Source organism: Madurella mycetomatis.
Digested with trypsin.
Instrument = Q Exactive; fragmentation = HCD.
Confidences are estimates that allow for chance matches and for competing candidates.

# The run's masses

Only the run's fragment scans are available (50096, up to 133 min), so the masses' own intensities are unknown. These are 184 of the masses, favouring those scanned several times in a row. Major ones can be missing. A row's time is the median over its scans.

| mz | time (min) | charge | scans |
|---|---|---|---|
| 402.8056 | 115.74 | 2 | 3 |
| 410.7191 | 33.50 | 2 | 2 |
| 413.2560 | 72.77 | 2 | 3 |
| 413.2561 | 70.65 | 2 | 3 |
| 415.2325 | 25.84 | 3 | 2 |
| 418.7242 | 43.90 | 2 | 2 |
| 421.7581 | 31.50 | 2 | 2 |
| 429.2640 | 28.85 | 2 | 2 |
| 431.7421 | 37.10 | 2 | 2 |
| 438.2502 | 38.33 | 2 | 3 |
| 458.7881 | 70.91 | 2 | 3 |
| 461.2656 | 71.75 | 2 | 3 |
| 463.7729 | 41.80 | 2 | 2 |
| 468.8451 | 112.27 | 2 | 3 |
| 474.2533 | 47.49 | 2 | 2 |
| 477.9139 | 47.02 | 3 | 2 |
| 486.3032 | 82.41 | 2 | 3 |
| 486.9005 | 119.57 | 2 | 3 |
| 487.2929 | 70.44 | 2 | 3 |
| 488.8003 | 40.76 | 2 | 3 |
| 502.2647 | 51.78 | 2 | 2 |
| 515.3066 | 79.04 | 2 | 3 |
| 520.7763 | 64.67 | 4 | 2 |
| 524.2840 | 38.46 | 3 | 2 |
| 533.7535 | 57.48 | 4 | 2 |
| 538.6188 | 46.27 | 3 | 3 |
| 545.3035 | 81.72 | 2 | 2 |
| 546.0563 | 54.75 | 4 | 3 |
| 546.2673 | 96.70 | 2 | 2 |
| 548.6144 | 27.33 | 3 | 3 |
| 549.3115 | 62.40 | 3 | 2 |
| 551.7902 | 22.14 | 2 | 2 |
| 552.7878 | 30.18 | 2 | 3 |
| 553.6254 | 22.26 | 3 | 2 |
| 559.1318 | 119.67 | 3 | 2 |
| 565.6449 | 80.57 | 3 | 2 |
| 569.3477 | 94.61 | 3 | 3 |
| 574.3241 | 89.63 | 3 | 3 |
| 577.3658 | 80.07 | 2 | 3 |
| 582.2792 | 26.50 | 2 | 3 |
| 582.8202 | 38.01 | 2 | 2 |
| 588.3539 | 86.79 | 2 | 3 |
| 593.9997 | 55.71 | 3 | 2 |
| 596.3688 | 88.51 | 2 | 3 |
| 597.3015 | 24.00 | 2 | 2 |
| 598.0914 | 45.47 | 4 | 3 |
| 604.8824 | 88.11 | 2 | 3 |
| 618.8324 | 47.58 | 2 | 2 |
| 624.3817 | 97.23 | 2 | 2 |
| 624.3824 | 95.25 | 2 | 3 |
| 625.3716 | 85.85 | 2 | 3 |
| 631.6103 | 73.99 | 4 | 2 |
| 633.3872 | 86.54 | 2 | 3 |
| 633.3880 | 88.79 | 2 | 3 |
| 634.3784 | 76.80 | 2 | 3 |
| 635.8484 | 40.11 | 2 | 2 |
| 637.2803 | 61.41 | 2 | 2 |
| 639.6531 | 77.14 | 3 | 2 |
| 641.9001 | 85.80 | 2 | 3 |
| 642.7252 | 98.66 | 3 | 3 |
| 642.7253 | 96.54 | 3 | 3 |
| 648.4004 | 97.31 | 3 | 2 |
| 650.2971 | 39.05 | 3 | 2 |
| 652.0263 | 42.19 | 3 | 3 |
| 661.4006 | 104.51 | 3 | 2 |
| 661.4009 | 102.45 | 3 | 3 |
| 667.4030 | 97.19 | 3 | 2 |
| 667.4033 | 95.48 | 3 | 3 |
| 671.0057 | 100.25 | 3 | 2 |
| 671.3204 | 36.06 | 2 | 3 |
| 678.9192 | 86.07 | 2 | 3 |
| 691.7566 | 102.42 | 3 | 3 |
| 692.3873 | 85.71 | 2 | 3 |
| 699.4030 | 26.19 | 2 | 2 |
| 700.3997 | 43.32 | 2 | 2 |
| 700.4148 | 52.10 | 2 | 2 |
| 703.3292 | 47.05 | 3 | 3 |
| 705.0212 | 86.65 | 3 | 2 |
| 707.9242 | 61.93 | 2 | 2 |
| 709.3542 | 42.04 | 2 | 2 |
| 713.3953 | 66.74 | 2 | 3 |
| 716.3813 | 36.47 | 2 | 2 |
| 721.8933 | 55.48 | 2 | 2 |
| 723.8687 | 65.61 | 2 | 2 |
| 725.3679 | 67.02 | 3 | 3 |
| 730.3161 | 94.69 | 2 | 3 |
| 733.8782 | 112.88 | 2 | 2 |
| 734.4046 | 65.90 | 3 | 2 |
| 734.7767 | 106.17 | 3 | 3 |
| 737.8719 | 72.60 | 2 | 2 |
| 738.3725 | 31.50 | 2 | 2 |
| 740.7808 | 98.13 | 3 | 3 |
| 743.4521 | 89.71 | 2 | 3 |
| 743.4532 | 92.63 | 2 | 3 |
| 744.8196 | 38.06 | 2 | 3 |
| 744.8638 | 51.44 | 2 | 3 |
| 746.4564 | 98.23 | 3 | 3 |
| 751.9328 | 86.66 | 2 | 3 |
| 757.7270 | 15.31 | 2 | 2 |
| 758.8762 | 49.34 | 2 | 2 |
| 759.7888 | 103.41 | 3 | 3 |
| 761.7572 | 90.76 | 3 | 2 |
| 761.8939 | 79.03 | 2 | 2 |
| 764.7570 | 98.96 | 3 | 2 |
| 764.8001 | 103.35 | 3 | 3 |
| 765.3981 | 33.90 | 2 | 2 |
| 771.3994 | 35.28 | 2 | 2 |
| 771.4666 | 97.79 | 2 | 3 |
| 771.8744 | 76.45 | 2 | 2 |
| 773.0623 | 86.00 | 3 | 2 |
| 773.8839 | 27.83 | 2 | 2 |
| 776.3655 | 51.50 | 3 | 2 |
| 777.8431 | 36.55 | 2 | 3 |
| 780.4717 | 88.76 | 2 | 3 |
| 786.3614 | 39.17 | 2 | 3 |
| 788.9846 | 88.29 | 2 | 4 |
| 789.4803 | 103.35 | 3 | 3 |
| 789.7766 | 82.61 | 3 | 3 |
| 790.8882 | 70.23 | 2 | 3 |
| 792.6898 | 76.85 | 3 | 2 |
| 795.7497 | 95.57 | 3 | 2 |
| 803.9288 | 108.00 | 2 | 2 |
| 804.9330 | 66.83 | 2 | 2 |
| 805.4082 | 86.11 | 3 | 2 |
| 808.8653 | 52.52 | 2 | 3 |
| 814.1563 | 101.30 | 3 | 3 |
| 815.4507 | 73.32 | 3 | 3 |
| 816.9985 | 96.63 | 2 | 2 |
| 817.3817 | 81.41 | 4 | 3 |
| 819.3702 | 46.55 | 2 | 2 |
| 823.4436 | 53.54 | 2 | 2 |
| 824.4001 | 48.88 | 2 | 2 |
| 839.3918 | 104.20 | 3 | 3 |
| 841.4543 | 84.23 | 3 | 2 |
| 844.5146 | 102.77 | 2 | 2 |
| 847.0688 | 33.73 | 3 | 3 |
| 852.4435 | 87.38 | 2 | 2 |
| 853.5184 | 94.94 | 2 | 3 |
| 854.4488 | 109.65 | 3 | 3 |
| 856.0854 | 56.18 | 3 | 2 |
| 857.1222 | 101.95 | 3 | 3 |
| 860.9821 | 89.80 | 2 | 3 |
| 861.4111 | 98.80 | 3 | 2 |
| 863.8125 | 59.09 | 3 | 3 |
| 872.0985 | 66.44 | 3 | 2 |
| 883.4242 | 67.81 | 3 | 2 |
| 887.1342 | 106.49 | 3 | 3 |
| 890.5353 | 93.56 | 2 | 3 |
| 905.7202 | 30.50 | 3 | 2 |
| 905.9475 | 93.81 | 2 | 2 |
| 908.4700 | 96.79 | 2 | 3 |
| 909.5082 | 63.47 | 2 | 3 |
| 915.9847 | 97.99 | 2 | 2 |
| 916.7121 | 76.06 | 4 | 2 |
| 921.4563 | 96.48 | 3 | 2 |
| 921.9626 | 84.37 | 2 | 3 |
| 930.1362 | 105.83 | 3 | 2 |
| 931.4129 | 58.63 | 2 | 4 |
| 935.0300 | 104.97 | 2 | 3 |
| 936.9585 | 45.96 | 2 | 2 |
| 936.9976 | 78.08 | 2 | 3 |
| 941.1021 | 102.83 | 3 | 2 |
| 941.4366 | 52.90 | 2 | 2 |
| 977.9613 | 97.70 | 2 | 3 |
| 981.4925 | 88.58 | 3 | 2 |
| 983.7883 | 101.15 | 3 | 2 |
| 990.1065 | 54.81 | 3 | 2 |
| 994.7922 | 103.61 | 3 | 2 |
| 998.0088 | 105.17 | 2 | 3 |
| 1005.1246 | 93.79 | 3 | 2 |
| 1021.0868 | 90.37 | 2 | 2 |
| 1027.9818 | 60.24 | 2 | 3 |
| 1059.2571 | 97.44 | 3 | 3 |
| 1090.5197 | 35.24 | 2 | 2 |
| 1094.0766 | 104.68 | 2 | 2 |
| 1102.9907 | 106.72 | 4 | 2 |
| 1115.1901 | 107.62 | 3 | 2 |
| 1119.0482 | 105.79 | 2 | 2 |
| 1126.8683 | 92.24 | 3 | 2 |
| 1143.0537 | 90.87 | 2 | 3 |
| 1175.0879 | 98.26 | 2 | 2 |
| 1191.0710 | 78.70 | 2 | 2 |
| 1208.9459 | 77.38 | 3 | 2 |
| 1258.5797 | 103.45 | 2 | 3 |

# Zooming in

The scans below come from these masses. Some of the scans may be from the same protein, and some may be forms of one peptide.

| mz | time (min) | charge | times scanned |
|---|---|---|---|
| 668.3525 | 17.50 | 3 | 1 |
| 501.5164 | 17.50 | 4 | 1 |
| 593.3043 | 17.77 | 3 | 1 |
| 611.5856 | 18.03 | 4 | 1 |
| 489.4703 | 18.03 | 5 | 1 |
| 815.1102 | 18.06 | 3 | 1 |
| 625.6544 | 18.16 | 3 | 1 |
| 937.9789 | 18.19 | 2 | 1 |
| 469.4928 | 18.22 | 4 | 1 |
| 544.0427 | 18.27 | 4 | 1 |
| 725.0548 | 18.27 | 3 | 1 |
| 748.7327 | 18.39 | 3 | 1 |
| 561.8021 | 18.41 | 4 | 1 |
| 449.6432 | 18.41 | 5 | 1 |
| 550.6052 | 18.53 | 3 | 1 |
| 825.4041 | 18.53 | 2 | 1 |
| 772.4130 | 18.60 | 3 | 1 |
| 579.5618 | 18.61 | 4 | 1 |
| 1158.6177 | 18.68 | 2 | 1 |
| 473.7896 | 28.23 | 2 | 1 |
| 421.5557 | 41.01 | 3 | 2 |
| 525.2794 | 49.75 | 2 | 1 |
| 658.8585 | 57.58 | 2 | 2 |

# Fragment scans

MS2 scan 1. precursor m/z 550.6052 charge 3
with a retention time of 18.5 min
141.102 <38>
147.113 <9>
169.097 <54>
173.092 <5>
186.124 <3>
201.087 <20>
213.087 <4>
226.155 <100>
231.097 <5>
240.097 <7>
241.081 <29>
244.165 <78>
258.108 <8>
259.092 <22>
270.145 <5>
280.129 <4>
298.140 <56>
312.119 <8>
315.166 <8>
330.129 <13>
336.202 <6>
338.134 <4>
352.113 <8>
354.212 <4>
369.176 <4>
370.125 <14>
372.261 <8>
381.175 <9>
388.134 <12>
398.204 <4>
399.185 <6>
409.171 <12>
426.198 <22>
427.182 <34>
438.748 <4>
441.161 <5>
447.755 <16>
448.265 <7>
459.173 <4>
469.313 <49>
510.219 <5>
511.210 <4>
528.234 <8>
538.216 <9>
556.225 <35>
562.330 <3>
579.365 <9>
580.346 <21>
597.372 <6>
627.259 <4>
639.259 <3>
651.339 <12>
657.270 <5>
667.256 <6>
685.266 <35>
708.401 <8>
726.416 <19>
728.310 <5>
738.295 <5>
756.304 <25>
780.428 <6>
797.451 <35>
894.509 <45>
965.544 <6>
Peak annotations:
m/z 141.102: a2
m/z 147.113: y1
m/z 169.097: b2
m/z 173.092: int AE-CO
m/z 201.087: int AE
m/z 226.155: y2-H2O
m/z 231.097: int EE-CO
m/z 240.097: int EQ-H2O
m/z 241.081: int EE-H2O
m/z 244.165: y2
m/z 258.108: int EQ
m/z 259.092: int EE
m/z 270.145: a3
m/z 280.129: b3-H2O
m/z 298.140: b3
m/z 312.119: int AEE-H2O
m/z 330.129: int AEE
m/z 354.212: int QPK
m/z 369.176: int EAPA
m/z 370.125: int EEE-H2O
m/z 372.261: y3
m/z 388.134: int EEE
m/z 399.185: a4
m/z 409.171: b4-H2O
m/z 426.198: int PAEQ
m/z 427.182: b4
m/z 438.748: y8-H2O++
m/z 447.755: y8++
m/z 459.173: int AEEE
m/z 469.313: y4
m/z 538.216: b5-H2O
m/z 556.225: b5
m/z 580.346: y5-NH3
m/z 597.372: y5
m/z 657.270: a6
m/z 667.256: b6-H2O
m/z 685.266: b6
m/z 708.401: y6-H2O
m/z 726.416: y6
m/z 728.310: a7
m/z 738.295: b7-H2O
m/z 756.304: b7
m/z 780.428: y7-NH3
m/z 797.451: y7
m/z 894.509: y8
m/z 965.544: y9
Assignment: PAEEEEAPAEQPKPK
Estimated confidence: 0.99

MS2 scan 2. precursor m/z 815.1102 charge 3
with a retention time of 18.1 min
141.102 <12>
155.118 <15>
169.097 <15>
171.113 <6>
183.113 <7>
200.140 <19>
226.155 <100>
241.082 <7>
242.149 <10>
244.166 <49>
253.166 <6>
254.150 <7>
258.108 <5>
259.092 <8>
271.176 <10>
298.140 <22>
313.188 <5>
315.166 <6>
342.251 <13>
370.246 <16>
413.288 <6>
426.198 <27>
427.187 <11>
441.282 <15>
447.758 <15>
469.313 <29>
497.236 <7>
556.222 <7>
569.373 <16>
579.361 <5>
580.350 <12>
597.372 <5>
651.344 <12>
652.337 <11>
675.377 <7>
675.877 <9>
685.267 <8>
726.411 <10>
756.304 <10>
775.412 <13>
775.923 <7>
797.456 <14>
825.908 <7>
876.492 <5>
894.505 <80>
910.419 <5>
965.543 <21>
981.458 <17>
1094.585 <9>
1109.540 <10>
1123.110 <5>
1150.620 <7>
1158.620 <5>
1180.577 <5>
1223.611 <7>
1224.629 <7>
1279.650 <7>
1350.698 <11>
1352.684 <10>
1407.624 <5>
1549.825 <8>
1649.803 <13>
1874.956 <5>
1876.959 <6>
Against scan 1, the neutral mass is about 793.52 Da heavier. Recurring here: that scan's y2, y4, y5, y6, y7, y8, y8++ and y9. Moved by the same mass: scan 1's b7 to 1549.825 (b15 here).
Peak annotations:
m/z 141.102: int PA-CO
m/z 169.097: int PA
m/z 171.113: int AV
m/z 183.113: b2-NH3
m/z 200.140: b2
m/z 226.155: y2-H2O
m/z 241.082: int EE-H2O
m/z 242.149: int AAV
m/z 244.166: y2
m/z 253.166: b3-H2O
m/z 254.150: b3-NH3
m/z 258.108: int EQ
m/z 259.092: int EE
m/z 271.176: b3
m/z 298.140: int PAE
m/z 313.188: int AAVA
m/z 342.251: a4
m/z 370.246: b4
m/z 413.288: a5
m/z 426.198: int PAEQ
m/z 441.282: b5
m/z 447.758: y8++
m/z 469.313: y4
m/z 556.222: int PAEEE
m/z 569.373: b6
m/z 580.350: y5-NH3
m/z 597.372: y5
m/z 651.344: int PAEQPK
m/z 675.377: b13++
m/z 675.877: b13++ 13C
m/z 685.267: int PAEEEE
m/z 726.411: y6
m/z 775.412: b15++
m/z 797.456: y7
m/z 876.492: y8-H2O
m/z 894.505: y8
m/z 965.543: y9
m/z 1094.585: y10
m/z 1549.825: b15
m/z 1649.803: y15
m/z 1874.956: y17
Assignment: KAAVAKPKPAEEEEAPAEQPKPK
Estimated confidence: 0.99

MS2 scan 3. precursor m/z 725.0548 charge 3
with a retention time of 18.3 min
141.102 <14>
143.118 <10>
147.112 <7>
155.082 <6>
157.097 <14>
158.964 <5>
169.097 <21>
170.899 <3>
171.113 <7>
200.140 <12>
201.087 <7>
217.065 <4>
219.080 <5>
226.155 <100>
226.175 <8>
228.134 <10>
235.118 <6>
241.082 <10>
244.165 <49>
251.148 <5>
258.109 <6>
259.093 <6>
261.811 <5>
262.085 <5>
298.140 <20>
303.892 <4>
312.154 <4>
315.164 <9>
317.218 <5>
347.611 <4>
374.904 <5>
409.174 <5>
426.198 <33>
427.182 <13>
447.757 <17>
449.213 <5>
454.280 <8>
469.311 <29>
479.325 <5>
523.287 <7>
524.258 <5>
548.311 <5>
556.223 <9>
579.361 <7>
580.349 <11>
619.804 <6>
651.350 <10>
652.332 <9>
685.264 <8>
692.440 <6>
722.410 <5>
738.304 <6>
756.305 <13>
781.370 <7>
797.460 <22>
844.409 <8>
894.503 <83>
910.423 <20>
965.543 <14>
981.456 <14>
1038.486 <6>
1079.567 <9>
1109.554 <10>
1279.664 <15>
Relative to scan 2, this peptide measures about 270.17 Da lighter. Recurring here: that scan's y2, y4, y7, y8, y8++ and y9. Shifted by that mass: scan 2's b5 to 171.113 (b2 here), b15 to 1279.664 (b12 here).
Peak annotations:
m/z 141.102: b3-H2O++
m/z 143.118: a2
m/z 147.112: y1
m/z 171.113: b2
m/z 226.155: y2-H2O
m/z 244.165: y2
m/z 298.140: int PAE
m/z 426.198: int PAEQ
m/z 427.182: int PAEE
m/z 447.757: y8++
m/z 469.311: y4
m/z 523.287: int PKPAE
m/z 556.223: int PAEEE
m/z 580.349: y5-NH3
m/z 651.350: int PAEQPK
m/z 652.332: int PKPAEE
m/z 685.264: int PAEEEE
m/z 692.440: b7
m/z 797.460: y7
m/z 844.409: b16-NH3++
m/z 894.503: y8
m/z 965.543: y9
m/z 1079.567: b10
m/z 1279.664: b12
Assignment: VAKPKPAEEEEAPAEQPKPK
Estimated confidence: 0.90

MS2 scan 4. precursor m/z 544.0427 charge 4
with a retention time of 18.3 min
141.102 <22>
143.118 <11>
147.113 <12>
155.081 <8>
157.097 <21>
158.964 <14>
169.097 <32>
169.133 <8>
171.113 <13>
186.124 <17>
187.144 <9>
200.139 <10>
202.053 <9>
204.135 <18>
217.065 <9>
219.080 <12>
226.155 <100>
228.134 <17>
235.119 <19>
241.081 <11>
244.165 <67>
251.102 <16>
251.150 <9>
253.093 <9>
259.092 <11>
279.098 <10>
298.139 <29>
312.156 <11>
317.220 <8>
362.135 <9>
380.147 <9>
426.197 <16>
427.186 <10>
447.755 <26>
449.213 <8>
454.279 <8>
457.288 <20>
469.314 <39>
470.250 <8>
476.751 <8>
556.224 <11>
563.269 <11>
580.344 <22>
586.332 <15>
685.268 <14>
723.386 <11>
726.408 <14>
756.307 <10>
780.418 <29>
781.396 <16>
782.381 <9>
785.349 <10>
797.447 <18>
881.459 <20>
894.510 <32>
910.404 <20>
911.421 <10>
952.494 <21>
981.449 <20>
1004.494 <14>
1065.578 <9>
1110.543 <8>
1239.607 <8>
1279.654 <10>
The same neutral mass as scan 3, in a different charge state and at about the same time. Recurring here: scan 3's b2, b12, y1, y2, y4, y7, y8 and y8++.
Peak annotations:
m/z 141.102: b3-H2O++
m/z 143.118: a2
m/z 147.113: y1
m/z 171.113: b2
m/z 226.155: y2-H2O
m/z 244.165: y2
m/z 298.139: int PAE
m/z 426.197: int PAEQ
m/z 447.755: y8++
m/z 469.314: y4
m/z 556.224: int PAEEE
m/z 580.344: y5-NH3
m/z 685.268: int PAEEEE
m/z 726.408: y6
m/z 780.418: y7-NH3
m/z 797.447: y7
m/z 894.510: y8
m/z 1279.654: b12
Assignment: VAKPKPAEEEEAPAEQPKPK
Estimated confidence: 0.90

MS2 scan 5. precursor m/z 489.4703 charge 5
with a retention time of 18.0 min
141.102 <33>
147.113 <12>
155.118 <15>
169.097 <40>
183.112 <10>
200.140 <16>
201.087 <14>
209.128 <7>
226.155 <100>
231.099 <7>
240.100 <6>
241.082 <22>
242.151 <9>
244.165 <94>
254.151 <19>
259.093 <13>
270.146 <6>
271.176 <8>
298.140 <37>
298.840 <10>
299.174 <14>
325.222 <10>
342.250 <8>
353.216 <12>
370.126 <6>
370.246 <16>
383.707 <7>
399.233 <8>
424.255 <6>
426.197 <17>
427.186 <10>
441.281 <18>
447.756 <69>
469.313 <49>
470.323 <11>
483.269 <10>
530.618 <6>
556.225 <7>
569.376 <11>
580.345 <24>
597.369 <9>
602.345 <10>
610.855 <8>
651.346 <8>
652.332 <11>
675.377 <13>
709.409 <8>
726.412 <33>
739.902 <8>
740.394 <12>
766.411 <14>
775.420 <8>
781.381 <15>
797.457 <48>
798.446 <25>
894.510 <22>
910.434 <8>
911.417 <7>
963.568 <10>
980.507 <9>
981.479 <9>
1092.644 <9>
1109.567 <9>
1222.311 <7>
Same neutral mass as scan 2, in a different charge state and at about the same time. Shared peaks include scan 2's b15++, y2, y4, y5, y6, y7, y8 and y8++.
Peak annotations:
m/z 141.102: int PA-CO
m/z 147.113: y1
m/z 169.097: int PA
m/z 183.112: b2-NH3
m/z 200.140: b2
m/z 201.087: int AE
m/z 226.155: y2-H2O
m/z 231.099: int EE-CO
m/z 241.082: int EE-H2O
m/z 242.151: int AAV
m/z 244.165: y2
m/z 254.151: b3-NH3
m/z 259.093: int EE
m/z 271.176: b3
m/z 298.140: int PAE
m/z 298.840: y8+++
m/z 342.250: a4
m/z 353.216: b4-NH3
m/z 370.246: b4
m/z 399.233: y7++
m/z 424.255: b5-NH3
m/z 426.197: int PAEQ
m/z 427.186: int PAEE
m/z 441.281: b5
m/z 447.756: y8++
m/z 469.313: y4
m/z 483.269: y9++
m/z 556.225: int PAEEE
m/z 569.376: b6
m/z 580.345: y5-NH3
m/z 597.369: y5
m/z 602.345: b12-NH3++
m/z 610.855: b12++
m/z 651.346: int PAEQPK
m/z 652.332: int PKPAEE
m/z 675.377: b13++
m/z 726.412: y6
m/z 739.902: b14++
m/z 766.411: b22+++
m/z 775.420: b15++
m/z 797.457: y7
m/z 894.510: y8
Assignment: KAAVAKPKPAEEEEAPAEQPKPK
Estimated confidence: 0.99

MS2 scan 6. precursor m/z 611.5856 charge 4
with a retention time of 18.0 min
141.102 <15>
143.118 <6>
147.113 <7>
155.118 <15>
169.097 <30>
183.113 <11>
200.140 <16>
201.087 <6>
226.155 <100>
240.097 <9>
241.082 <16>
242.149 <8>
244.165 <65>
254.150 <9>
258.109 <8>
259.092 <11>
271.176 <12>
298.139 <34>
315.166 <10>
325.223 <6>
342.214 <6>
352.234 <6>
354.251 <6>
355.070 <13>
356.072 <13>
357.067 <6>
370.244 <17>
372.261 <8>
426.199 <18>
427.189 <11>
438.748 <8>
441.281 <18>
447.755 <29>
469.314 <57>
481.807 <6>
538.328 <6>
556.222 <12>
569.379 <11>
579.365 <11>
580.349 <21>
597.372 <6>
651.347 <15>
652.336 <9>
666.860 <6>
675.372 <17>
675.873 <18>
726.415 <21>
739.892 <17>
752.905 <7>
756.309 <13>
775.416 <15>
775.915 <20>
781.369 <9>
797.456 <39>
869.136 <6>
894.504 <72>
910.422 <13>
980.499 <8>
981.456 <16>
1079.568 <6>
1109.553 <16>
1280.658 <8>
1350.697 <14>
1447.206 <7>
Same neutral mass as scan 5, at another charge and at about the same time. Shared peaks include that scan's y1, y2, y4, y5, y6, y7, y8 and y8++.
Peak annotations:
m/z 141.102: int PA-CO
m/z 147.113: y1
m/z 169.097: int PA
m/z 183.113: b2-NH3
m/z 200.140: b2
m/z 201.087: int AE
m/z 226.155: y2-H2O
m/z 240.097: int EQ-H2O
m/z 241.082: int EE-H2O
m/z 242.149: int AAV
m/z 244.165: y2
m/z 254.150: b3-NH3
m/z 258.109: int EQ
m/z 259.092: int EE
m/z 271.176: b3
m/z 298.139: int PAE
m/z 352.234: b4-H2O
m/z 354.251: y3-H2O
m/z 370.244: b4
m/z 372.261: y3
m/z 426.199: int PAEQ
m/z 438.748: y8-H2O++
m/z 441.281: b5
m/z 447.755: y8++
m/z 469.314: y4
m/z 481.807: b10++
m/z 556.222: int PAEEE
m/z 569.379: b6
m/z 580.349: y5-NH3
m/z 597.372: y5
m/z 651.347: int PAEQPK
m/z 666.860: b13-NH3++
m/z 675.372: b13++
m/z 675.873: b13++ 13C
m/z 726.415: y6
m/z 739.892: b14++
m/z 775.416: b15++
m/z 775.915: b15++ 13C
m/z 797.456: y7
m/z 894.504: y8
Assignment: KAAVAKPKPAEEEEAPAEQPKPK
Estimated confidence: 0.99

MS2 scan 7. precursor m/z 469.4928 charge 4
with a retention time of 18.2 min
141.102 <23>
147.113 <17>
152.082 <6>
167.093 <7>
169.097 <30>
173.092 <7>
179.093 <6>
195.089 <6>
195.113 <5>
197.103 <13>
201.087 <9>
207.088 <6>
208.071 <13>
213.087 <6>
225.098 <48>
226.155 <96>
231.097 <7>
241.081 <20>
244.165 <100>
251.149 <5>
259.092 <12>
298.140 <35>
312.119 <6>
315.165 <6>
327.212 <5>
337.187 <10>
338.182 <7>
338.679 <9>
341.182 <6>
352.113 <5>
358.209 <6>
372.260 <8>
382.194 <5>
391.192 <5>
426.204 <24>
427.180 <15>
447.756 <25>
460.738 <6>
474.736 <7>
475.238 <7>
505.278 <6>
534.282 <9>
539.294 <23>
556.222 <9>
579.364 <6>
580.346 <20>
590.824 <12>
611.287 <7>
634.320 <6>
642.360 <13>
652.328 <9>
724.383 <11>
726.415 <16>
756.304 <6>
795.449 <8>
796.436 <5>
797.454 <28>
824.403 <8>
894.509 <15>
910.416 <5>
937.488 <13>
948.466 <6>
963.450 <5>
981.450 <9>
Compared with scan 1, this peptide measures about 225.15 Da heavier. Recurring here: that scan's y1, y2, y3, y6, y7, y8 and y8++. Shifted by that mass: that scan's b4 to 652.328 (b6 here), b6 to 910.416 (b8 here), b7 to 981.450 (b9 here).
Peak annotations:
m/z 141.102: int PA-CO
m/z 147.113: y1
m/z 169.097: int PA
m/z 173.092: int AE-CO
m/z 201.087: int AE
m/z 226.155: b2
m/z 231.097: int EE-CO
m/z 241.081: int EE-H2O
m/z 244.165: y2
m/z 259.092: int EE
m/z 298.140: int PAE
m/z 372.260: y3
m/z 391.192: b7++
m/z 427.180: int PAEE
m/z 447.756: y8++
m/z 505.278: b5-H2O
m/z 556.222: int PAEEE
m/z 580.346: y5-NH3
m/z 634.320: b6-H2O
m/z 652.328: b6
m/z 726.415: y6
m/z 797.454: y7
m/z 894.509: y8
m/z 910.416: b8
m/z 963.450: b9-H2O
m/z 981.450: b9
Assignment: PKPAEEEEAPAEQPKPK
Estimated confidence: 0.99

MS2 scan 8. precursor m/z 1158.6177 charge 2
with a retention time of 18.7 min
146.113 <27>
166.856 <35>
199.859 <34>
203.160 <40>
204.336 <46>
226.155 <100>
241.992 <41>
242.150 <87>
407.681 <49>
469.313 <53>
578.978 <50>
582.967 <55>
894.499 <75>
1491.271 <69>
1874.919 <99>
Peak annotations:
m/z 226.155: y2-H2O
m/z 242.150: b3
m/z 469.313: y4
m/z 894.499: y8
m/z 1874.919: y17
Assignment: AAVAKPKPAEEEEAPAEQPKPK as its M+1 isotope
Estimated confidence: 0.60

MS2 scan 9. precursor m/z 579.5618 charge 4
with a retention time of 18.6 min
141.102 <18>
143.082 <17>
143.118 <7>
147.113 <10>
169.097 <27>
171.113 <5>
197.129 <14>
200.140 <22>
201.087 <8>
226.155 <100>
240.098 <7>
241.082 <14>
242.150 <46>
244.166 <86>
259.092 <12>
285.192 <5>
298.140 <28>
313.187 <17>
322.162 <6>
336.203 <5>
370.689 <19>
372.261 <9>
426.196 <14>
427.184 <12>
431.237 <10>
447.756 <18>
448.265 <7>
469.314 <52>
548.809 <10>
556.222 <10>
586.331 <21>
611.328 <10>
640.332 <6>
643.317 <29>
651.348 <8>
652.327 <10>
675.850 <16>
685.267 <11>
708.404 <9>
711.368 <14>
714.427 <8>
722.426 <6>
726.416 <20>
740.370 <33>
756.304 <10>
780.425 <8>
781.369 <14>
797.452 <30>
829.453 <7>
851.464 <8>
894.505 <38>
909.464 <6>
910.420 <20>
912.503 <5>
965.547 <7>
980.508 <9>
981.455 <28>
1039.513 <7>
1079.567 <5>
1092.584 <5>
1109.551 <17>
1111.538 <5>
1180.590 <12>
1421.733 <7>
Against scan 2, this peptide measures about 128.09 Da lighter. Recurring here: that scan's y2, y4, y6, y7, y8, y8++ and y9. Shifted by that mass, divided by the ion's charge: that scan's b3 to 143.082 (b2 here), b4 to 242.150 (b3 here), b5 to 313.187 (b4 here), b13++ to 611.328 (b12++ here), b15 to 1421.733 (b14 here).
Peak annotations:
m/z 143.082: b2
m/z 147.113: y1
m/z 226.155: y2-H2O
m/z 242.150: b3
m/z 244.166: y2
m/z 285.192: a4
m/z 298.140: int PAE
m/z 313.187: b4
m/z 372.261: y3
m/z 426.196: int PAEQ
m/z 427.184: int PAEE
m/z 447.756: y8++
m/z 469.314: y4
m/z 556.222: int PAEEE
m/z 611.328: b12++
m/z 651.348: int PAEQPK
m/z 652.327: int PKPAEE
m/z 675.850: b13++
m/z 685.267: int PAEEEE
m/z 708.404: y6-H2O
m/z 711.368: b14++
m/z 726.416: y6
m/z 780.425: y7-NH3
m/z 797.452: y7
m/z 894.505: y8
m/z 965.547: y9
m/z 1421.733: b14
Assignment: AAVAKPKPAEEEEAPAEQPKPK
Estimated confidence: 0.99
Further peaks fit a co-eluting peptide: SKIQDKEGIPPDQQR (3+), giving y3 431.237, y5 643.317, y6 740.370, y9 1039.513

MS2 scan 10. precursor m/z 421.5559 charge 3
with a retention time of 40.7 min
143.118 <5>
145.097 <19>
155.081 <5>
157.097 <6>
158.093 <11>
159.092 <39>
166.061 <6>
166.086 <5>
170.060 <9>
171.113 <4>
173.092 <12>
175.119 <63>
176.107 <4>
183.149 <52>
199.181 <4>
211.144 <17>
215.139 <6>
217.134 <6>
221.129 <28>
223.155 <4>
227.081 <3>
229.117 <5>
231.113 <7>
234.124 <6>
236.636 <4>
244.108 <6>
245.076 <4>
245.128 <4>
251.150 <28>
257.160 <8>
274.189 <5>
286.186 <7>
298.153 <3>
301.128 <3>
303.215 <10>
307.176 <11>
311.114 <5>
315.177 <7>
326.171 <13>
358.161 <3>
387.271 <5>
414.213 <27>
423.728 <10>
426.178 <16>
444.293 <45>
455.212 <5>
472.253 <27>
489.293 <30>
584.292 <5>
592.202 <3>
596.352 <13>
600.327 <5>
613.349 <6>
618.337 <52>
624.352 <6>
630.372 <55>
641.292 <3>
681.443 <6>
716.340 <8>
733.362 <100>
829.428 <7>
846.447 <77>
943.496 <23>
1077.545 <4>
Peak annotations:
m/z 145.097: a2
m/z 155.081: b2-H2O
m/z 158.093: y1-NH3
m/z 159.092: W immonium
m/z 173.092: b2
m/z 175.119: y1
m/z 183.149: int PL-CO
m/z 211.144: int PL
m/z 217.134: int FP-CO
m/z 229.117: int LD
m/z 236.636: y3-NH3++
m/z 245.076: int DE
m/z 245.128: int FP
m/z 286.186: y2-NH3
m/z 303.215: y2
m/z 326.171: int PLD
m/z 358.161: int LDE
m/z 423.728: y6++
m/z 455.212: int PLDE
m/z 472.253: y7++
m/z 489.293: y3
m/z 600.327: y4-H2O
m/z 618.337: y4
m/z 641.292: int PLDEW
m/z 716.340: y5-NH3
m/z 733.362: y5
m/z 829.428: y6-NH3
m/z 846.447: y6
m/z 943.496: y7
Assignment: ATFPLDEWKR
Estimated confidence: 0.99

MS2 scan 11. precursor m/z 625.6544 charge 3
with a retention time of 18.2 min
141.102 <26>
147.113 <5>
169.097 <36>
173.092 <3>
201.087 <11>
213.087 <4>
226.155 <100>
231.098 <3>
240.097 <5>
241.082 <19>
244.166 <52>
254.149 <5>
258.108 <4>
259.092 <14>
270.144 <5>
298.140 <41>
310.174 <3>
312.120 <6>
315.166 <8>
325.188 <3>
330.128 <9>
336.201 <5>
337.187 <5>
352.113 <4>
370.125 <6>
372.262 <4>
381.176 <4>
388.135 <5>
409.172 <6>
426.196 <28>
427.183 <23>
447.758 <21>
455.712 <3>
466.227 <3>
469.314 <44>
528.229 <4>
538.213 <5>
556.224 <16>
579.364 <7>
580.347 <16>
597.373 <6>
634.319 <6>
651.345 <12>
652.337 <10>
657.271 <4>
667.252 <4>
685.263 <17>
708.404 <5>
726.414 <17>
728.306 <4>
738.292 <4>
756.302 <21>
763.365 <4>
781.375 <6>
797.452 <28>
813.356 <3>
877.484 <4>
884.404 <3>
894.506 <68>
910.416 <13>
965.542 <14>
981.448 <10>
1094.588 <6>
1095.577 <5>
The same neutral mass as scan 7, in a different charge state and at about the same time. The peaks in common include that scan's b9, y1, y2, y3, y6, y7, y8 and y8++.
Peak annotations:
m/z 141.102: int PA-CO
m/z 147.113: y1
m/z 169.097: int PA
m/z 173.092: int AE-CO
m/z 201.087: int AE
m/z 226.155: b2
m/z 231.098: int EE-CO
m/z 240.097: int EQ-H2O
m/z 241.082: int EE-H2O
m/z 244.166: y2
m/z 258.108: int EQ
m/z 259.092: int EE
m/z 298.140: int PAE
m/z 312.120: int AEE-H2O
m/z 330.128: int AEE
m/z 370.125: int EEE-H2O
m/z 372.262: y3
m/z 388.135: int EEE
m/z 426.196: int PAEQ
m/z 427.183: int PAEE
m/z 447.758: y8++
m/z 455.712: b8++
m/z 469.314: y4
m/z 556.224: int PAEEE
m/z 580.347: y5-NH3
m/z 597.373: y5
m/z 634.319: b6-H2O
m/z 651.345: int PAEQPK
m/z 652.337: b6
m/z 708.404: y6-H2O
m/z 726.414: y6
m/z 763.365: b7-H2O
m/z 781.375: b7
m/z 797.452: y7
m/z 877.484: y8-NH3
m/z 894.506: y8
m/z 910.416: b8
m/z 965.542: y9
m/z 981.448: b9
m/z 1094.588: y10
Assignment: PKPAEEEEAPAEQPKPK
Estimated confidence: 0.99

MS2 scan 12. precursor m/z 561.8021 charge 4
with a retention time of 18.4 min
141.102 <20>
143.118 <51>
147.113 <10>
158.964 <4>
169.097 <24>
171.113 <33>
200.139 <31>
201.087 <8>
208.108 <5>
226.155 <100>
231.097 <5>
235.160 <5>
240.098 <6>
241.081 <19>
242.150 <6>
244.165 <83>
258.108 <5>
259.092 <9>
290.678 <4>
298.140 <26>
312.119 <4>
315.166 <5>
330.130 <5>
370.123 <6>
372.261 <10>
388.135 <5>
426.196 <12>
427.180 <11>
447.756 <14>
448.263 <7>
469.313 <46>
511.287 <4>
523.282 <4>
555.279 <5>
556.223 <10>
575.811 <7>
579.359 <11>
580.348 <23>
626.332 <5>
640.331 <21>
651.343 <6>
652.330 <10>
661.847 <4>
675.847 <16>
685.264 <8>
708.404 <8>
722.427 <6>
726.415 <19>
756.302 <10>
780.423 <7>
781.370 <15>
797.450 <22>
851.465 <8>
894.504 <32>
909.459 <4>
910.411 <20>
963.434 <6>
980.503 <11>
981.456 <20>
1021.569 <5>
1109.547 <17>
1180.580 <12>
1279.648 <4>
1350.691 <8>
Against scan 3, the neutral mass is about 71.04 Da heavier. Recurring here: scan 3's y1, y2, y4, y7, y8 and y8++. Shifted by that mass: scan 3's b2 to 242.150 (b3 here), b12 to 1350.691 (b13 here).
Peak annotations:
m/z 141.102: int PA-CO
m/z 143.118: a2
m/z 147.113: y1
m/z 169.097: int PA
m/z 171.113: b2
m/z 200.139: int AK
m/z 201.087: int AE
m/z 226.155: y2-H2O
m/z 231.097: int EE-CO
m/z 235.160: y4++
m/z 240.098: int EQ-H2O
m/z 241.081: int EE-H2O
m/z 242.150: b3
m/z 244.165: y2
m/z 258.108: int EQ
m/z 259.092: int EE
m/z 290.678: y5-NH3++
m/z 298.140: int PAE
m/z 312.119: int AEE-H2O
m/z 330.130: int AEE
m/z 370.123: int EEE-H2O
m/z 372.261: y3
m/z 388.135: int EEE
m/z 426.196: int PAEQ
m/z 427.180: int PAEE
m/z 447.756: y8++
m/z 469.313: y4
m/z 511.287: b10++
m/z 556.223: int PAEEE
m/z 575.811: b11++
m/z 580.348: y5-NH3
m/z 640.331: b12++
m/z 651.343: int PAEQPK
m/z 652.330: int PKPAEE
m/z 675.847: b13++
m/z 685.264: int PAEEEE
m/z 708.404: y6-H2O
m/z 726.415: y6
m/z 780.423: y7-NH3
m/z 797.450: y7
m/z 894.504: y8
m/z 1021.569: b10
m/z 1279.648: b12
m/z 1350.691: b13
Assignment: AVAKPKPAEEEEAPAEQPKPK
Estimated confidence: 0.99

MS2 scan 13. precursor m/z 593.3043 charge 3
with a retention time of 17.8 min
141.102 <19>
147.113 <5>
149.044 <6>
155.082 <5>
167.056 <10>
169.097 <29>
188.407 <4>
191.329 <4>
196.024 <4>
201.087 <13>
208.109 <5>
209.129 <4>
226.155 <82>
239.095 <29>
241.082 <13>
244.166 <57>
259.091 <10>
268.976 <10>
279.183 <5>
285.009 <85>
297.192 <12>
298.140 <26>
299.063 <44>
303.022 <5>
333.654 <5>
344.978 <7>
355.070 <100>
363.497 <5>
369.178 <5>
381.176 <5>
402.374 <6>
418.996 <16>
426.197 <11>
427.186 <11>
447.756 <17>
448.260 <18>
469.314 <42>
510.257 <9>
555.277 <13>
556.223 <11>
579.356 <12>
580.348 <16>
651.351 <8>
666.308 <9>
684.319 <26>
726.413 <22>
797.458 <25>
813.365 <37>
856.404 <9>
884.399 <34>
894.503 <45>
Against scan 11, the neutral mass is about 97.05 Da lighter. Recurring here: that scan's y1, y2, y4, y6, y7, y8 and y8++. Shifted by that mass: scan 11's b6 to 555.277 (b5 here), b7 to 684.319 (b6 here), b8 to 813.365 (b7 here), b9 to 884.399 (b8 here).
Peak annotations:
m/z 141.102: int PA-CO
m/z 147.113: y1
m/z 169.097: int PA
m/z 201.087: int AE
m/z 209.129: b2-NH3
m/z 226.155: b2
m/z 241.082: int EE-H2O
m/z 244.166: y2
m/z 259.091: int EE
m/z 279.183: b3-H2O
m/z 297.192: b3
m/z 298.140: int PAE
m/z 369.178: int EAPA
m/z 426.197: int PAEQ
m/z 447.756: y8++
m/z 448.260: y8++ 13C
m/z 469.314: y4
m/z 555.277: b5
m/z 556.223: int PAEEE
m/z 580.348: y5-NH3
m/z 651.351: int PAEQPK
m/z 666.308: b6-H2O
m/z 684.319: b6
m/z 726.413: y6
m/z 797.458: y7
m/z 813.365: b7
m/z 856.404: a8
m/z 884.399: b8
m/z 894.503: y8
Assignment: KPAEEEEAPAEQPKPK
Estimated confidence: 0.99

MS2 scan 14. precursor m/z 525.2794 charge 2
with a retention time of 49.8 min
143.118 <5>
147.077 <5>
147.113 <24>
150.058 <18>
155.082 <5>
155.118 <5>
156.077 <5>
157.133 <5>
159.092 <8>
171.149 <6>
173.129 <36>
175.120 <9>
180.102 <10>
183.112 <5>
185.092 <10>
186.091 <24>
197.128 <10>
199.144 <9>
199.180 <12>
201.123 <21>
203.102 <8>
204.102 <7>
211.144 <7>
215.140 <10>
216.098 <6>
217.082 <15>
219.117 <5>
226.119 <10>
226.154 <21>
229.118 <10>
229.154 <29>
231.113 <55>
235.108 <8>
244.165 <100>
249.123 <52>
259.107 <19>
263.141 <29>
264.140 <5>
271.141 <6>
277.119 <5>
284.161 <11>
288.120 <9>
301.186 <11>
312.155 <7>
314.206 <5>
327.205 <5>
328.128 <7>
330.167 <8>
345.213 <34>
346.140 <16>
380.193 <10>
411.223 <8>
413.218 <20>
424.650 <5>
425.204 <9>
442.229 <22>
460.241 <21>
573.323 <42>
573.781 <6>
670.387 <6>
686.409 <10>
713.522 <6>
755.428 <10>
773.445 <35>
Peak annotations:
m/z 147.113: y1
m/z 173.129: int SL-CO
m/z 183.112: int SL-H2O
m/z 201.123: int SL
m/z 217.082: int DT
m/z 226.154: y2-H2O
m/z 229.118: int LD
m/z 235.108: int FS
m/z 244.165: y2
m/z 249.123: a2
m/z 259.107: b2-H2O
m/z 277.119: b2
m/z 312.155: int LDT-H2O
m/z 314.206: int SLL
m/z 327.205: y3-H2O
m/z 330.167: int LDT
m/z 345.213: y3
m/z 346.140: b3-H2O
m/z 442.229: y4-H2O
m/z 460.241: y4
m/z 573.323: y5
m/z 686.409: y6
m/z 755.428: y7-H2O
m/z 773.445: y7
Assignment: EFSLLDTPK
Estimated confidence: 0.99

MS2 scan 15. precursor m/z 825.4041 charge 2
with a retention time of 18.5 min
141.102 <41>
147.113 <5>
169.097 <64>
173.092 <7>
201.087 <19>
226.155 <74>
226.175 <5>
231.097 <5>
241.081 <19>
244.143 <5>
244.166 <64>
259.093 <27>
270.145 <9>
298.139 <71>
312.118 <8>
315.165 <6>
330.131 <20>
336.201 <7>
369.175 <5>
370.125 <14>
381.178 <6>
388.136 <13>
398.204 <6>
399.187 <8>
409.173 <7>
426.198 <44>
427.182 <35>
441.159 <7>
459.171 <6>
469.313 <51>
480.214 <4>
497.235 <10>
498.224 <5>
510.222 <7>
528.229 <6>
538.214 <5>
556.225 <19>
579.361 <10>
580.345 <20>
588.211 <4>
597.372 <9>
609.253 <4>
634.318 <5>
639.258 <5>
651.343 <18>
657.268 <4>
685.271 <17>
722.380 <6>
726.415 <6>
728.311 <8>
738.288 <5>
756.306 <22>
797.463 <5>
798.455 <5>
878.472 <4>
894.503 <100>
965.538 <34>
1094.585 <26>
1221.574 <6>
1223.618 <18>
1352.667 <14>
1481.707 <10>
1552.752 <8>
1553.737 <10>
The same neutral mass as scan 1, at another charge and at about the same time. Recurring here: that scan's b7, y1, y2, y4, y5, y6, y8 and y9.
Peak annotations:
m/z 141.102: a2
m/z 147.113: y1
m/z 169.097: b2
m/z 173.092: int AE-CO
m/z 201.087: int AE
m/z 226.155: y2-H2O
m/z 231.097: int EE-CO
m/z 241.081: int EE-H2O
m/z 244.166: y2
m/z 259.093: int EE
m/z 270.145: a3
m/z 298.139: b3
m/z 312.118: int AEE-H2O
m/z 330.131: int AEE
m/z 369.175: int EAPA
m/z 370.125: int EEE-H2O
m/z 388.136: int EEE
m/z 399.187: a4
m/z 409.173: b4-H2O
m/z 426.198: int PAEQ
m/z 427.182: b4
m/z 459.171: int AEEE
m/z 469.313: y4
m/z 528.229: a5
m/z 538.214: b5-H2O
m/z 556.225: b5
m/z 580.345: y5-NH3
m/z 597.372: y5
m/z 651.343: int PAEQPK
m/z 657.268: a6
m/z 685.271: b6
m/z 726.415: y6
m/z 728.311: a7
m/z 738.288: b7-H2O
m/z 756.306: b7
m/z 894.503: y8
m/z 965.538: y9
m/z 1094.585: y10
m/z 1223.618: y11
m/z 1352.667: y12
m/z 1481.707: y13
m/z 1552.752: y14
Assignment: PAEEEEAPAEQPKPK
Estimated confidence: 0.99

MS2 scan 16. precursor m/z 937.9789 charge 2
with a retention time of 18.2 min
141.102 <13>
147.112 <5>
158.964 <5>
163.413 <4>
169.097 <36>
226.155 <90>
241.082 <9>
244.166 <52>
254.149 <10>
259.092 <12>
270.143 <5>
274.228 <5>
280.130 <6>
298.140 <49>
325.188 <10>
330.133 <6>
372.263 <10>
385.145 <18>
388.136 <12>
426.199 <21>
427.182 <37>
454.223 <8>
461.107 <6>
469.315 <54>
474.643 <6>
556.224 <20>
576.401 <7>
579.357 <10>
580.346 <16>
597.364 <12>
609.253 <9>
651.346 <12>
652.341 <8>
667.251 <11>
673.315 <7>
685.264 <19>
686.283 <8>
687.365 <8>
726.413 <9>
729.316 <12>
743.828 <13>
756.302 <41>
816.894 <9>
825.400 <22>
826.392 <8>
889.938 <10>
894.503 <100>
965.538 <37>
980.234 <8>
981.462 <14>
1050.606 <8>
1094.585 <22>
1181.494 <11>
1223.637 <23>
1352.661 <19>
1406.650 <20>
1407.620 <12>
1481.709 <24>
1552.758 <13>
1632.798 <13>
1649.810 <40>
Same neutral mass as scan 7, at another charge and at about the same time. Shared peaks include that scan's b2, b6, b9, y1, y2, y3, y6 and y8.
Peak annotations:
m/z 141.102: int PA-CO
m/z 147.112: y1
m/z 169.097: int PA
m/z 226.155: b2
m/z 241.082: int EE-H2O
m/z 244.166: y2
m/z 259.092: int EE
m/z 280.130: int PAE-H2O
m/z 298.140: int PAE
m/z 372.263: y3
m/z 388.136: int EEE
m/z 426.199: int PAEQ
m/z 427.182: int PAEE
m/z 469.315: y4
m/z 556.224: int PAEEE
m/z 580.346: y5-NH3
m/z 597.364: y5
m/z 651.346: int PAEQPK
m/z 652.341: b6
m/z 685.264: int PAEEEE
m/z 726.413: y6
m/z 743.828: b14-NH3++
m/z 816.894: y15-NH3++
m/z 825.400: y15++
m/z 894.503: y8
m/z 965.538: y9
m/z 981.462: b9
m/z 1094.585: y10
m/z 1223.637: y11
m/z 1352.661: y12
m/z 1406.650: b13
m/z 1481.709: y13
m/z 1552.758: y14
m/z 1632.798: y15-NH3
m/z 1649.810: y15
Assignment: PKPAEEEEAPAEQPKPK
Estimated confidence: 0.99

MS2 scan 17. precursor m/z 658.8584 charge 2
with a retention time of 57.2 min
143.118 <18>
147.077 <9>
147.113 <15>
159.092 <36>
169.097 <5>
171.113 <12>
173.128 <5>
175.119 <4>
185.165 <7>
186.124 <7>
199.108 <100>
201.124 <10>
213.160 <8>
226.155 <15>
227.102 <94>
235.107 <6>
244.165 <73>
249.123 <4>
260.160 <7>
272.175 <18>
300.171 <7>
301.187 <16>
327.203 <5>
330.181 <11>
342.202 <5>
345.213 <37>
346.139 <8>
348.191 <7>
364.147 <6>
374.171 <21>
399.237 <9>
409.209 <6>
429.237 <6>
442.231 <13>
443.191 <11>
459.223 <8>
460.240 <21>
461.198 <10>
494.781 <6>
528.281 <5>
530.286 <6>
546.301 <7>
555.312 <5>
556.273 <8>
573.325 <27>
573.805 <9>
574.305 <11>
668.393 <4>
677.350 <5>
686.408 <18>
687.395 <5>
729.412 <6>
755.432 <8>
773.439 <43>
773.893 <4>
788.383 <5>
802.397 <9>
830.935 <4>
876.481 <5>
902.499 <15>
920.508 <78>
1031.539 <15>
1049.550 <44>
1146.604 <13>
Relative to scan 14, the neutral mass is about 267.16 Da heavier. Shared peaks include that scan's y1, y2, y3, y4, y5, y6 and y7.
Peak annotations:
m/z 143.118: a2
m/z 147.113: y1
m/z 169.097: int AP
m/z 171.113: b2
m/z 173.128: int SL-CO
m/z 199.108: int TP
m/z 201.124: int SL
m/z 226.155: y2-H2O
m/z 227.102: int PE
m/z 235.107: int FS
m/z 244.165: y2
m/z 327.203: y3-H2O
m/z 330.181: int FSL-H2O
m/z 342.202: int LLD
m/z 345.213: y3
m/z 346.139: int EFS-H2O
m/z 348.191: int FSL
m/z 364.147: int EFS
m/z 374.171: int PEF
m/z 429.237: int SLLD
m/z 442.231: y4-H2O
m/z 460.240: y4
m/z 555.312: y5-H2O
m/z 573.325: y5
m/z 573.805: y10++
m/z 574.305: y10++ 13C
m/z 668.393: y6-H2O
m/z 686.408: y6
m/z 755.432: y7-H2O
m/z 773.439: y7
m/z 902.499: y8-H2O
m/z 920.508: y8
m/z 1031.539: y9-H2O
m/z 1049.550: y9
m/z 1146.604: y10
Assignment: VAPEFSLLDTPK
Estimated confidence: 0.99

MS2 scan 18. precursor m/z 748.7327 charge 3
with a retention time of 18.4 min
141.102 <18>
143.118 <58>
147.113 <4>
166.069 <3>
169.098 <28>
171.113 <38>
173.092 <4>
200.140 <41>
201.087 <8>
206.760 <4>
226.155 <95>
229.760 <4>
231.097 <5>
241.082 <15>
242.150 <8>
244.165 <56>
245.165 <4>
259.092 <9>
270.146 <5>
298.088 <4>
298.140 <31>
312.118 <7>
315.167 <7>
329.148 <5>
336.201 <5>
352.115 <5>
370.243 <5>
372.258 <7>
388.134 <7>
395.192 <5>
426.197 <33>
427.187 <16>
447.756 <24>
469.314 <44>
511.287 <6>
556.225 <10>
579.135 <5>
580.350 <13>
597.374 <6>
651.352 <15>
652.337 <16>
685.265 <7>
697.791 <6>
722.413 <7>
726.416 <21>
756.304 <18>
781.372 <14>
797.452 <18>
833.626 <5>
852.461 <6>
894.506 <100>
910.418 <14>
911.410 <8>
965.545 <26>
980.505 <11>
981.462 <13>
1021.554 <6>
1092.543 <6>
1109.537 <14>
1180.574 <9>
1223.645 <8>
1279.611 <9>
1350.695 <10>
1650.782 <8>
Same neutral mass as scan 12, at another charge and at about the same time. The peaks in common include that scan's y1, y2, y3, y4, y6, y7, y8 and y8++.
Peak annotations:
m/z 141.102: int PA-CO
m/z 143.118: a2
m/z 147.113: y1
m/z 169.098: int PA
m/z 171.113: b2
m/z 173.092: int AE-CO
m/z 200.140: int AK
m/z 201.087: int AE
m/z 226.155: y2-H2O
m/z 231.097: int EE-CO
m/z 241.082: int EE-H2O
m/z 242.150: b3
m/z 244.165: y2
m/z 259.092: int EE
m/z 298.140: int PAE
m/z 329.148: int AEQ
m/z 370.243: b4
m/z 372.258: y3
m/z 388.134: int EEE
m/z 426.197: int PAEQ
m/z 447.756: y8++
m/z 469.314: y4
m/z 511.287: b10++
m/z 556.225: int PAEEE
m/z 580.350: y5-NH3
m/z 597.374: y5
m/z 685.265: int PAEEEE
m/z 726.416: y6
m/z 797.452: y7
m/z 894.506: y8
m/z 965.545: y9
m/z 1350.695: b13
Assignment: AVAKPKPAEEEEAPAEQPKPK
Estimated confidence: 0.99

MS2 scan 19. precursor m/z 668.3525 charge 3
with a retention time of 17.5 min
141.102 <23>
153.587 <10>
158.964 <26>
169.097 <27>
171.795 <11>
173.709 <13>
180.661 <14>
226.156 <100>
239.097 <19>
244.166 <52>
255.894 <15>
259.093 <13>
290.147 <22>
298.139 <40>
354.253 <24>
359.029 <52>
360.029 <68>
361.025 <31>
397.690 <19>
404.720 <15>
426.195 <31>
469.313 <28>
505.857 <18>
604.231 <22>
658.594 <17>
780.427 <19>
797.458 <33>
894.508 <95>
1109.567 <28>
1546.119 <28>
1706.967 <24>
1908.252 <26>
Relative to scan 16, this peptide measures about 128.09 Da heavier. Shared peaks include that scan's y2, y4 and y8. Shifted by that mass: that scan's b2 to 354.253 (b3 here), b6 to 780.427 (b7 here), b9 to 1109.567 (b10 here).
Peak annotations:
m/z 226.156: b2
m/z 244.166: y2
m/z 298.139: int PAE
m/z 354.253: b3
m/z 469.313: y4
m/z 780.427: b7
m/z 797.458: y7
m/z 894.508: y8
m/z 1109.567: b10
Assignment: KPKPAEEEEAPAEQPKPK
Estimated confidence: 0.90

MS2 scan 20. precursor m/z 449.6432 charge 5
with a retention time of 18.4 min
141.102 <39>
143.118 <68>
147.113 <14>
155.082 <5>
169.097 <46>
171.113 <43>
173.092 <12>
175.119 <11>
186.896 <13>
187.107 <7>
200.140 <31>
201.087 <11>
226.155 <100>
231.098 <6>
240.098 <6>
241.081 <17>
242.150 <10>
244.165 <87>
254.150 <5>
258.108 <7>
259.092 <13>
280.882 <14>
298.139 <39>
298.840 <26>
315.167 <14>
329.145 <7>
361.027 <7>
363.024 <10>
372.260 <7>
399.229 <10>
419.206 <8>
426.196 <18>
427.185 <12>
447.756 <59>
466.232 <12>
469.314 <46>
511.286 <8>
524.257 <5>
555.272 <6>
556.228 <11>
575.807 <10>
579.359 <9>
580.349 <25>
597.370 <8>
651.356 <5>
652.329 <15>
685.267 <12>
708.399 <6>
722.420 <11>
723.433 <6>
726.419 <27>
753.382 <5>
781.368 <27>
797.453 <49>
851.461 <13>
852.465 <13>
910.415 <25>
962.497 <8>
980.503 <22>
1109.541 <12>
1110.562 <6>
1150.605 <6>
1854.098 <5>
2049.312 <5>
Same neutral mass as scan 12, at another charge and at about the same time. Recurring here: scan 12's b11++, y1, y2, y3, y4, y6, y7 and y8++.
Peak annotations:
m/z 141.102: int PA-CO
m/z 143.118: a2
m/z 147.113: y1
m/z 169.097: int PA
m/z 171.113: b2
m/z 173.092: int AE-CO
m/z 200.140: int AK
m/z 201.087: int AE
m/z 226.155: y2-H2O
m/z 231.098: int EE-CO
m/z 240.098: int EQ-H2O
m/z 241.081: int EE-H2O
m/z 242.150: b3
m/z 244.165: y2
m/z 258.108: int EQ
m/z 259.092: int EE
m/z 298.139: int PAE
m/z 298.840: y8+++
m/z 329.145: int AEQ
m/z 372.260: y3
m/z 399.229: y7++
m/z 426.196: int PAEQ
m/z 427.185: int PAEE
m/z 447.756: y8++
m/z 469.314: y4
m/z 511.286: b10++
m/z 556.228: int PAEEE
m/z 575.807: b11++
m/z 580.349: y5-NH3
m/z 597.370: y5
m/z 652.329: int PKPAEE
m/z 685.267: int PAEEEE
m/z 708.399: y6-H2O
m/z 726.419: y6
m/z 797.453: y7
m/z 1150.605: b11
Assignment: AVAKPKPAEEEEAPAEQPKPK
Estimated confidence: 0.99

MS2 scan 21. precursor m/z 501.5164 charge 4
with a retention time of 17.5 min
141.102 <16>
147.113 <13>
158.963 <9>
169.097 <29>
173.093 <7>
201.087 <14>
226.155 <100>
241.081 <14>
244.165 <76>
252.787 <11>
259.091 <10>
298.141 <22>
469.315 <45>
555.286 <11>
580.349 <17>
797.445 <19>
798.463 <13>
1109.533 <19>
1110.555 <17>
The same neutral mass as scan 19, at another charge and at about the same time. The peaks in common include that scan's b2, y2, y4 and y7.
Peak annotations:
m/z 141.102: int PA-CO
m/z 147.113: y1
m/z 169.097: int PA
m/z 173.093: int AE-CO
m/z 201.087: int AE
m/z 226.155: b2
m/z 241.081: int EE-H2O
m/z 244.165: y2
m/z 259.091: int EE
m/z 298.141: int PAE
m/z 469.315: y4
m/z 555.286: b10++
m/z 580.349: y5-NH3
m/z 797.445: y7
m/z 1109.533: b10
Assignment: KPKPAEEEEAPAEQPKPK
Estimated confidence: 0.90

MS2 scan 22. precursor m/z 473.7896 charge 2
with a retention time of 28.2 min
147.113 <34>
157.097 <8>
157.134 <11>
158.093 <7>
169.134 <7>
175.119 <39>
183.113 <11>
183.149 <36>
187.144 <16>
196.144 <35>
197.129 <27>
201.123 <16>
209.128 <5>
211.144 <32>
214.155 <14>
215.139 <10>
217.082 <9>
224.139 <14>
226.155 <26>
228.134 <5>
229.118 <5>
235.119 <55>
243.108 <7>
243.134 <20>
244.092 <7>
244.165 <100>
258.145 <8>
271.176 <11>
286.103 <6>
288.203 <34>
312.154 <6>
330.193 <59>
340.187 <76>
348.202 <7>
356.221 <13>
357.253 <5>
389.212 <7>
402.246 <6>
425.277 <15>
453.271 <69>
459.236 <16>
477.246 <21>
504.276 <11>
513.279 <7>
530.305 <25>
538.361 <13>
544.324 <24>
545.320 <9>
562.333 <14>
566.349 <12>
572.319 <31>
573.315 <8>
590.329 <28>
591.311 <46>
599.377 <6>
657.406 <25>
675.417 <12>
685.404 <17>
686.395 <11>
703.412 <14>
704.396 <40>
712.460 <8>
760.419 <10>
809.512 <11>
Peak annotations:
m/z 147.113: y1
m/z 226.155: y2-H2O
m/z 235.119: b2
m/z 244.165: y2
m/z 330.193: b3-H2O
m/z 340.187: int PLE
m/z 348.202: b3
m/z 357.253: y3
m/z 453.271: int PLEL
m/z 459.236: b4-H2O
m/z 477.246: b4
m/z 562.333: a5
m/z 572.319: b5-H2O
m/z 590.329: b5
m/z 599.377: y5
m/z 675.417: a6
m/z 685.404: b6-H2O
m/z 703.412: b6
m/z 712.460: y6
m/z 809.512: y7
Assignment: HPLELLPK
Estimated confidence: 0.99

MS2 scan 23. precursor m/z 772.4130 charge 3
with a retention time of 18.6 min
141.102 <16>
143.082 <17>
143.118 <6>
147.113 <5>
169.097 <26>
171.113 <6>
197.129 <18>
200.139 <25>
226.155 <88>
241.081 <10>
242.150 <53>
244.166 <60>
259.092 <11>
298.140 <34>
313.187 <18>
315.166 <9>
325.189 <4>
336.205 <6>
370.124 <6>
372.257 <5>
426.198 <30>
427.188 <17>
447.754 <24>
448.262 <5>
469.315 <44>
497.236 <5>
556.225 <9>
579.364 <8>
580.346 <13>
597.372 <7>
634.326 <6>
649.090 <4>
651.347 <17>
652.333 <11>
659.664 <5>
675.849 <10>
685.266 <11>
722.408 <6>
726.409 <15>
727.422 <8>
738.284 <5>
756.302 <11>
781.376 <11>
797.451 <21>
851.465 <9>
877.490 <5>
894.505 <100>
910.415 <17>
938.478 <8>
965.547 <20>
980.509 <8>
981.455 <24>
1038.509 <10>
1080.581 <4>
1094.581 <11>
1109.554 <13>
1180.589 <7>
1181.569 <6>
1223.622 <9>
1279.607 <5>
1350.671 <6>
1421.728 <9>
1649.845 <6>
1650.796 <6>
Same neutral mass as scan 9, in a different charge state and at about the same time. Shared peaks include scan 9's y2, y3, y4, y6, y7, y8, y8++ and y9.
Peak annotations:
m/z 141.102: int PA-CO
m/z 143.082: b2
m/z 143.118: int AV-CO
m/z 147.113: y1
m/z 169.097: int PA
m/z 171.113: int AV
m/z 200.139: int AK
m/z 226.155: y2-H2O
m/z 241.081: int EE-H2O
m/z 242.150: b3
m/z 244.166: y2
m/z 259.092: int EE
m/z 298.140: int PAE
m/z 313.187: b4
m/z 372.257: y3
m/z 426.198: int PAEQ
m/z 447.754: y8++
m/z 469.315: y4
m/z 556.225: int PAEEE
m/z 580.346: y5-NH3
m/z 597.372: y5
m/z 651.347: int PAEQPK
m/z 652.333: int PKPAEE
m/z 675.849: b13++
m/z 685.266: int PAEEEE
m/z 726.409: y6
m/z 797.451: y7
m/z 894.505: y8
m/z 965.547: y9
m/z 1094.581: y10
m/z 1223.622: y11
m/z 1421.728: b14
Assignment: AAVAKPKPAEEEEAPAEQPKPK
Estimated confidence: 0.99

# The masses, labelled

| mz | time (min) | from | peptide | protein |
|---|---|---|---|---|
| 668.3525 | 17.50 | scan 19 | KPKPAEEEEAPAEQPKPK | Elongation factor 1-gamma 1 (A0A175W7C5) |
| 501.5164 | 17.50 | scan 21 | KPKPAEEEEAPAEQPKPK | Elongation factor 1-gamma 1 (A0A175W7C5) |
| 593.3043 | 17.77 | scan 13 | KPAEEEEAPAEQPKPK | Elongation factor 1-gamma 1 (A0A175W7C5) |
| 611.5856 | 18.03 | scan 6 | KAAVAKPKPAEEEEAPAEQPKPK | Elongation factor 1-gamma 1 (A0A175W7C5) |
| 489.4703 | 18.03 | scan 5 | KAAVAKPKPAEEEEAPAEQPKPK | Elongation factor 1-gamma 1 (A0A175W7C5) |
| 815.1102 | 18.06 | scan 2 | KAAVAKPKPAEEEEAPAEQPKPK | Elongation factor 1-gamma 1 (A0A175W7C5) |
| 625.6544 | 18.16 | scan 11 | PKPAEEEEAPAEQPKPK | Elongation factor 1-gamma 1 (A0A175W7C5) |
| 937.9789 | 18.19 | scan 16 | PKPAEEEEAPAEQPKPK | Elongation factor 1-gamma 1 (A0A175W7C5) |
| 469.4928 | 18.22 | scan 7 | PKPAEEEEAPAEQPKPK | Elongation factor 1-gamma 1 (A0A175W7C5) |
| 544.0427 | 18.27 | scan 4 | VAKPKPAEEEEAPAEQPKPK | Elongation factor 1-gamma 1 (A0A175W7C5) |
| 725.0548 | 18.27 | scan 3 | VAKPKPAEEEEAPAEQPKPK | Elongation factor 1-gamma 1 (A0A175W7C5) |
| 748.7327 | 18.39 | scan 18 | AVAKPKPAEEEEAPAEQPKPK | Elongation factor 1-gamma 1 (A0A175W7C5) |
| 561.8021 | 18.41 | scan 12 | AVAKPKPAEEEEAPAEQPKPK | Elongation factor 1-gamma 1 (A0A175W7C5) |
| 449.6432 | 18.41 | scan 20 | AVAKPKPAEEEEAPAEQPKPK | Elongation factor 1-gamma 1 (A0A175W7C5) |
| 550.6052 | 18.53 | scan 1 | PAEEEEAPAEQPKPK | Elongation factor 1-gamma 1 (A0A175W7C5) |
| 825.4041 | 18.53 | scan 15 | PAEEEEAPAEQPKPK | Elongation factor 1-gamma 1 (A0A175W7C5) |
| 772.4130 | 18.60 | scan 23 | AAVAKPKPAEEEEAPAEQPKPK | Elongation factor 1-gamma 1 (A0A175W7C5) |
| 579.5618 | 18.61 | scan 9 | AAVAKPKPAEEEEAPAEQPKPK | Elongation factor 1-gamma 1 (A0A175W7C5) |
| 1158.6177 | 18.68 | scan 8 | AAVAKPKPAEEEEAPAEQPKPK as its M+1 isotope (uncertain) | Elongation factor 1-gamma 1 (A0A175W7C5), if the peptide is right |
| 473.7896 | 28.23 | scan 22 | HPLELLPK | Elongation factor 1-gamma 1 (A0A175W7C5) |
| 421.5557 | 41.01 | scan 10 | ATFPLDEWKR | Elongation factor 1-gamma 1 (A0A175W7C5) |
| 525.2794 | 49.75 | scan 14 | EFSLLDTPK | Elongation factor 1-gamma 1 (A0A175W7C5) |
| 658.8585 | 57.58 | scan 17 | VAPEFSLLDTPK | Elongation factor 1-gamma 1 (A0A175W7C5) |

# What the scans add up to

- Scans 1, 2, 3, 4, 5, 6, 7, 9, 10, 11, 12, 13, 14, 15, 16, 17, 18, 19, 20, 21, 22 and 23: 12 peptides of Elongation factor 1-gamma 1 (MMYC01_204766, A0A175W7C5). These scans cover residues 201-212 and 226-266 of its 407 residues. Scan 8 may belong here too.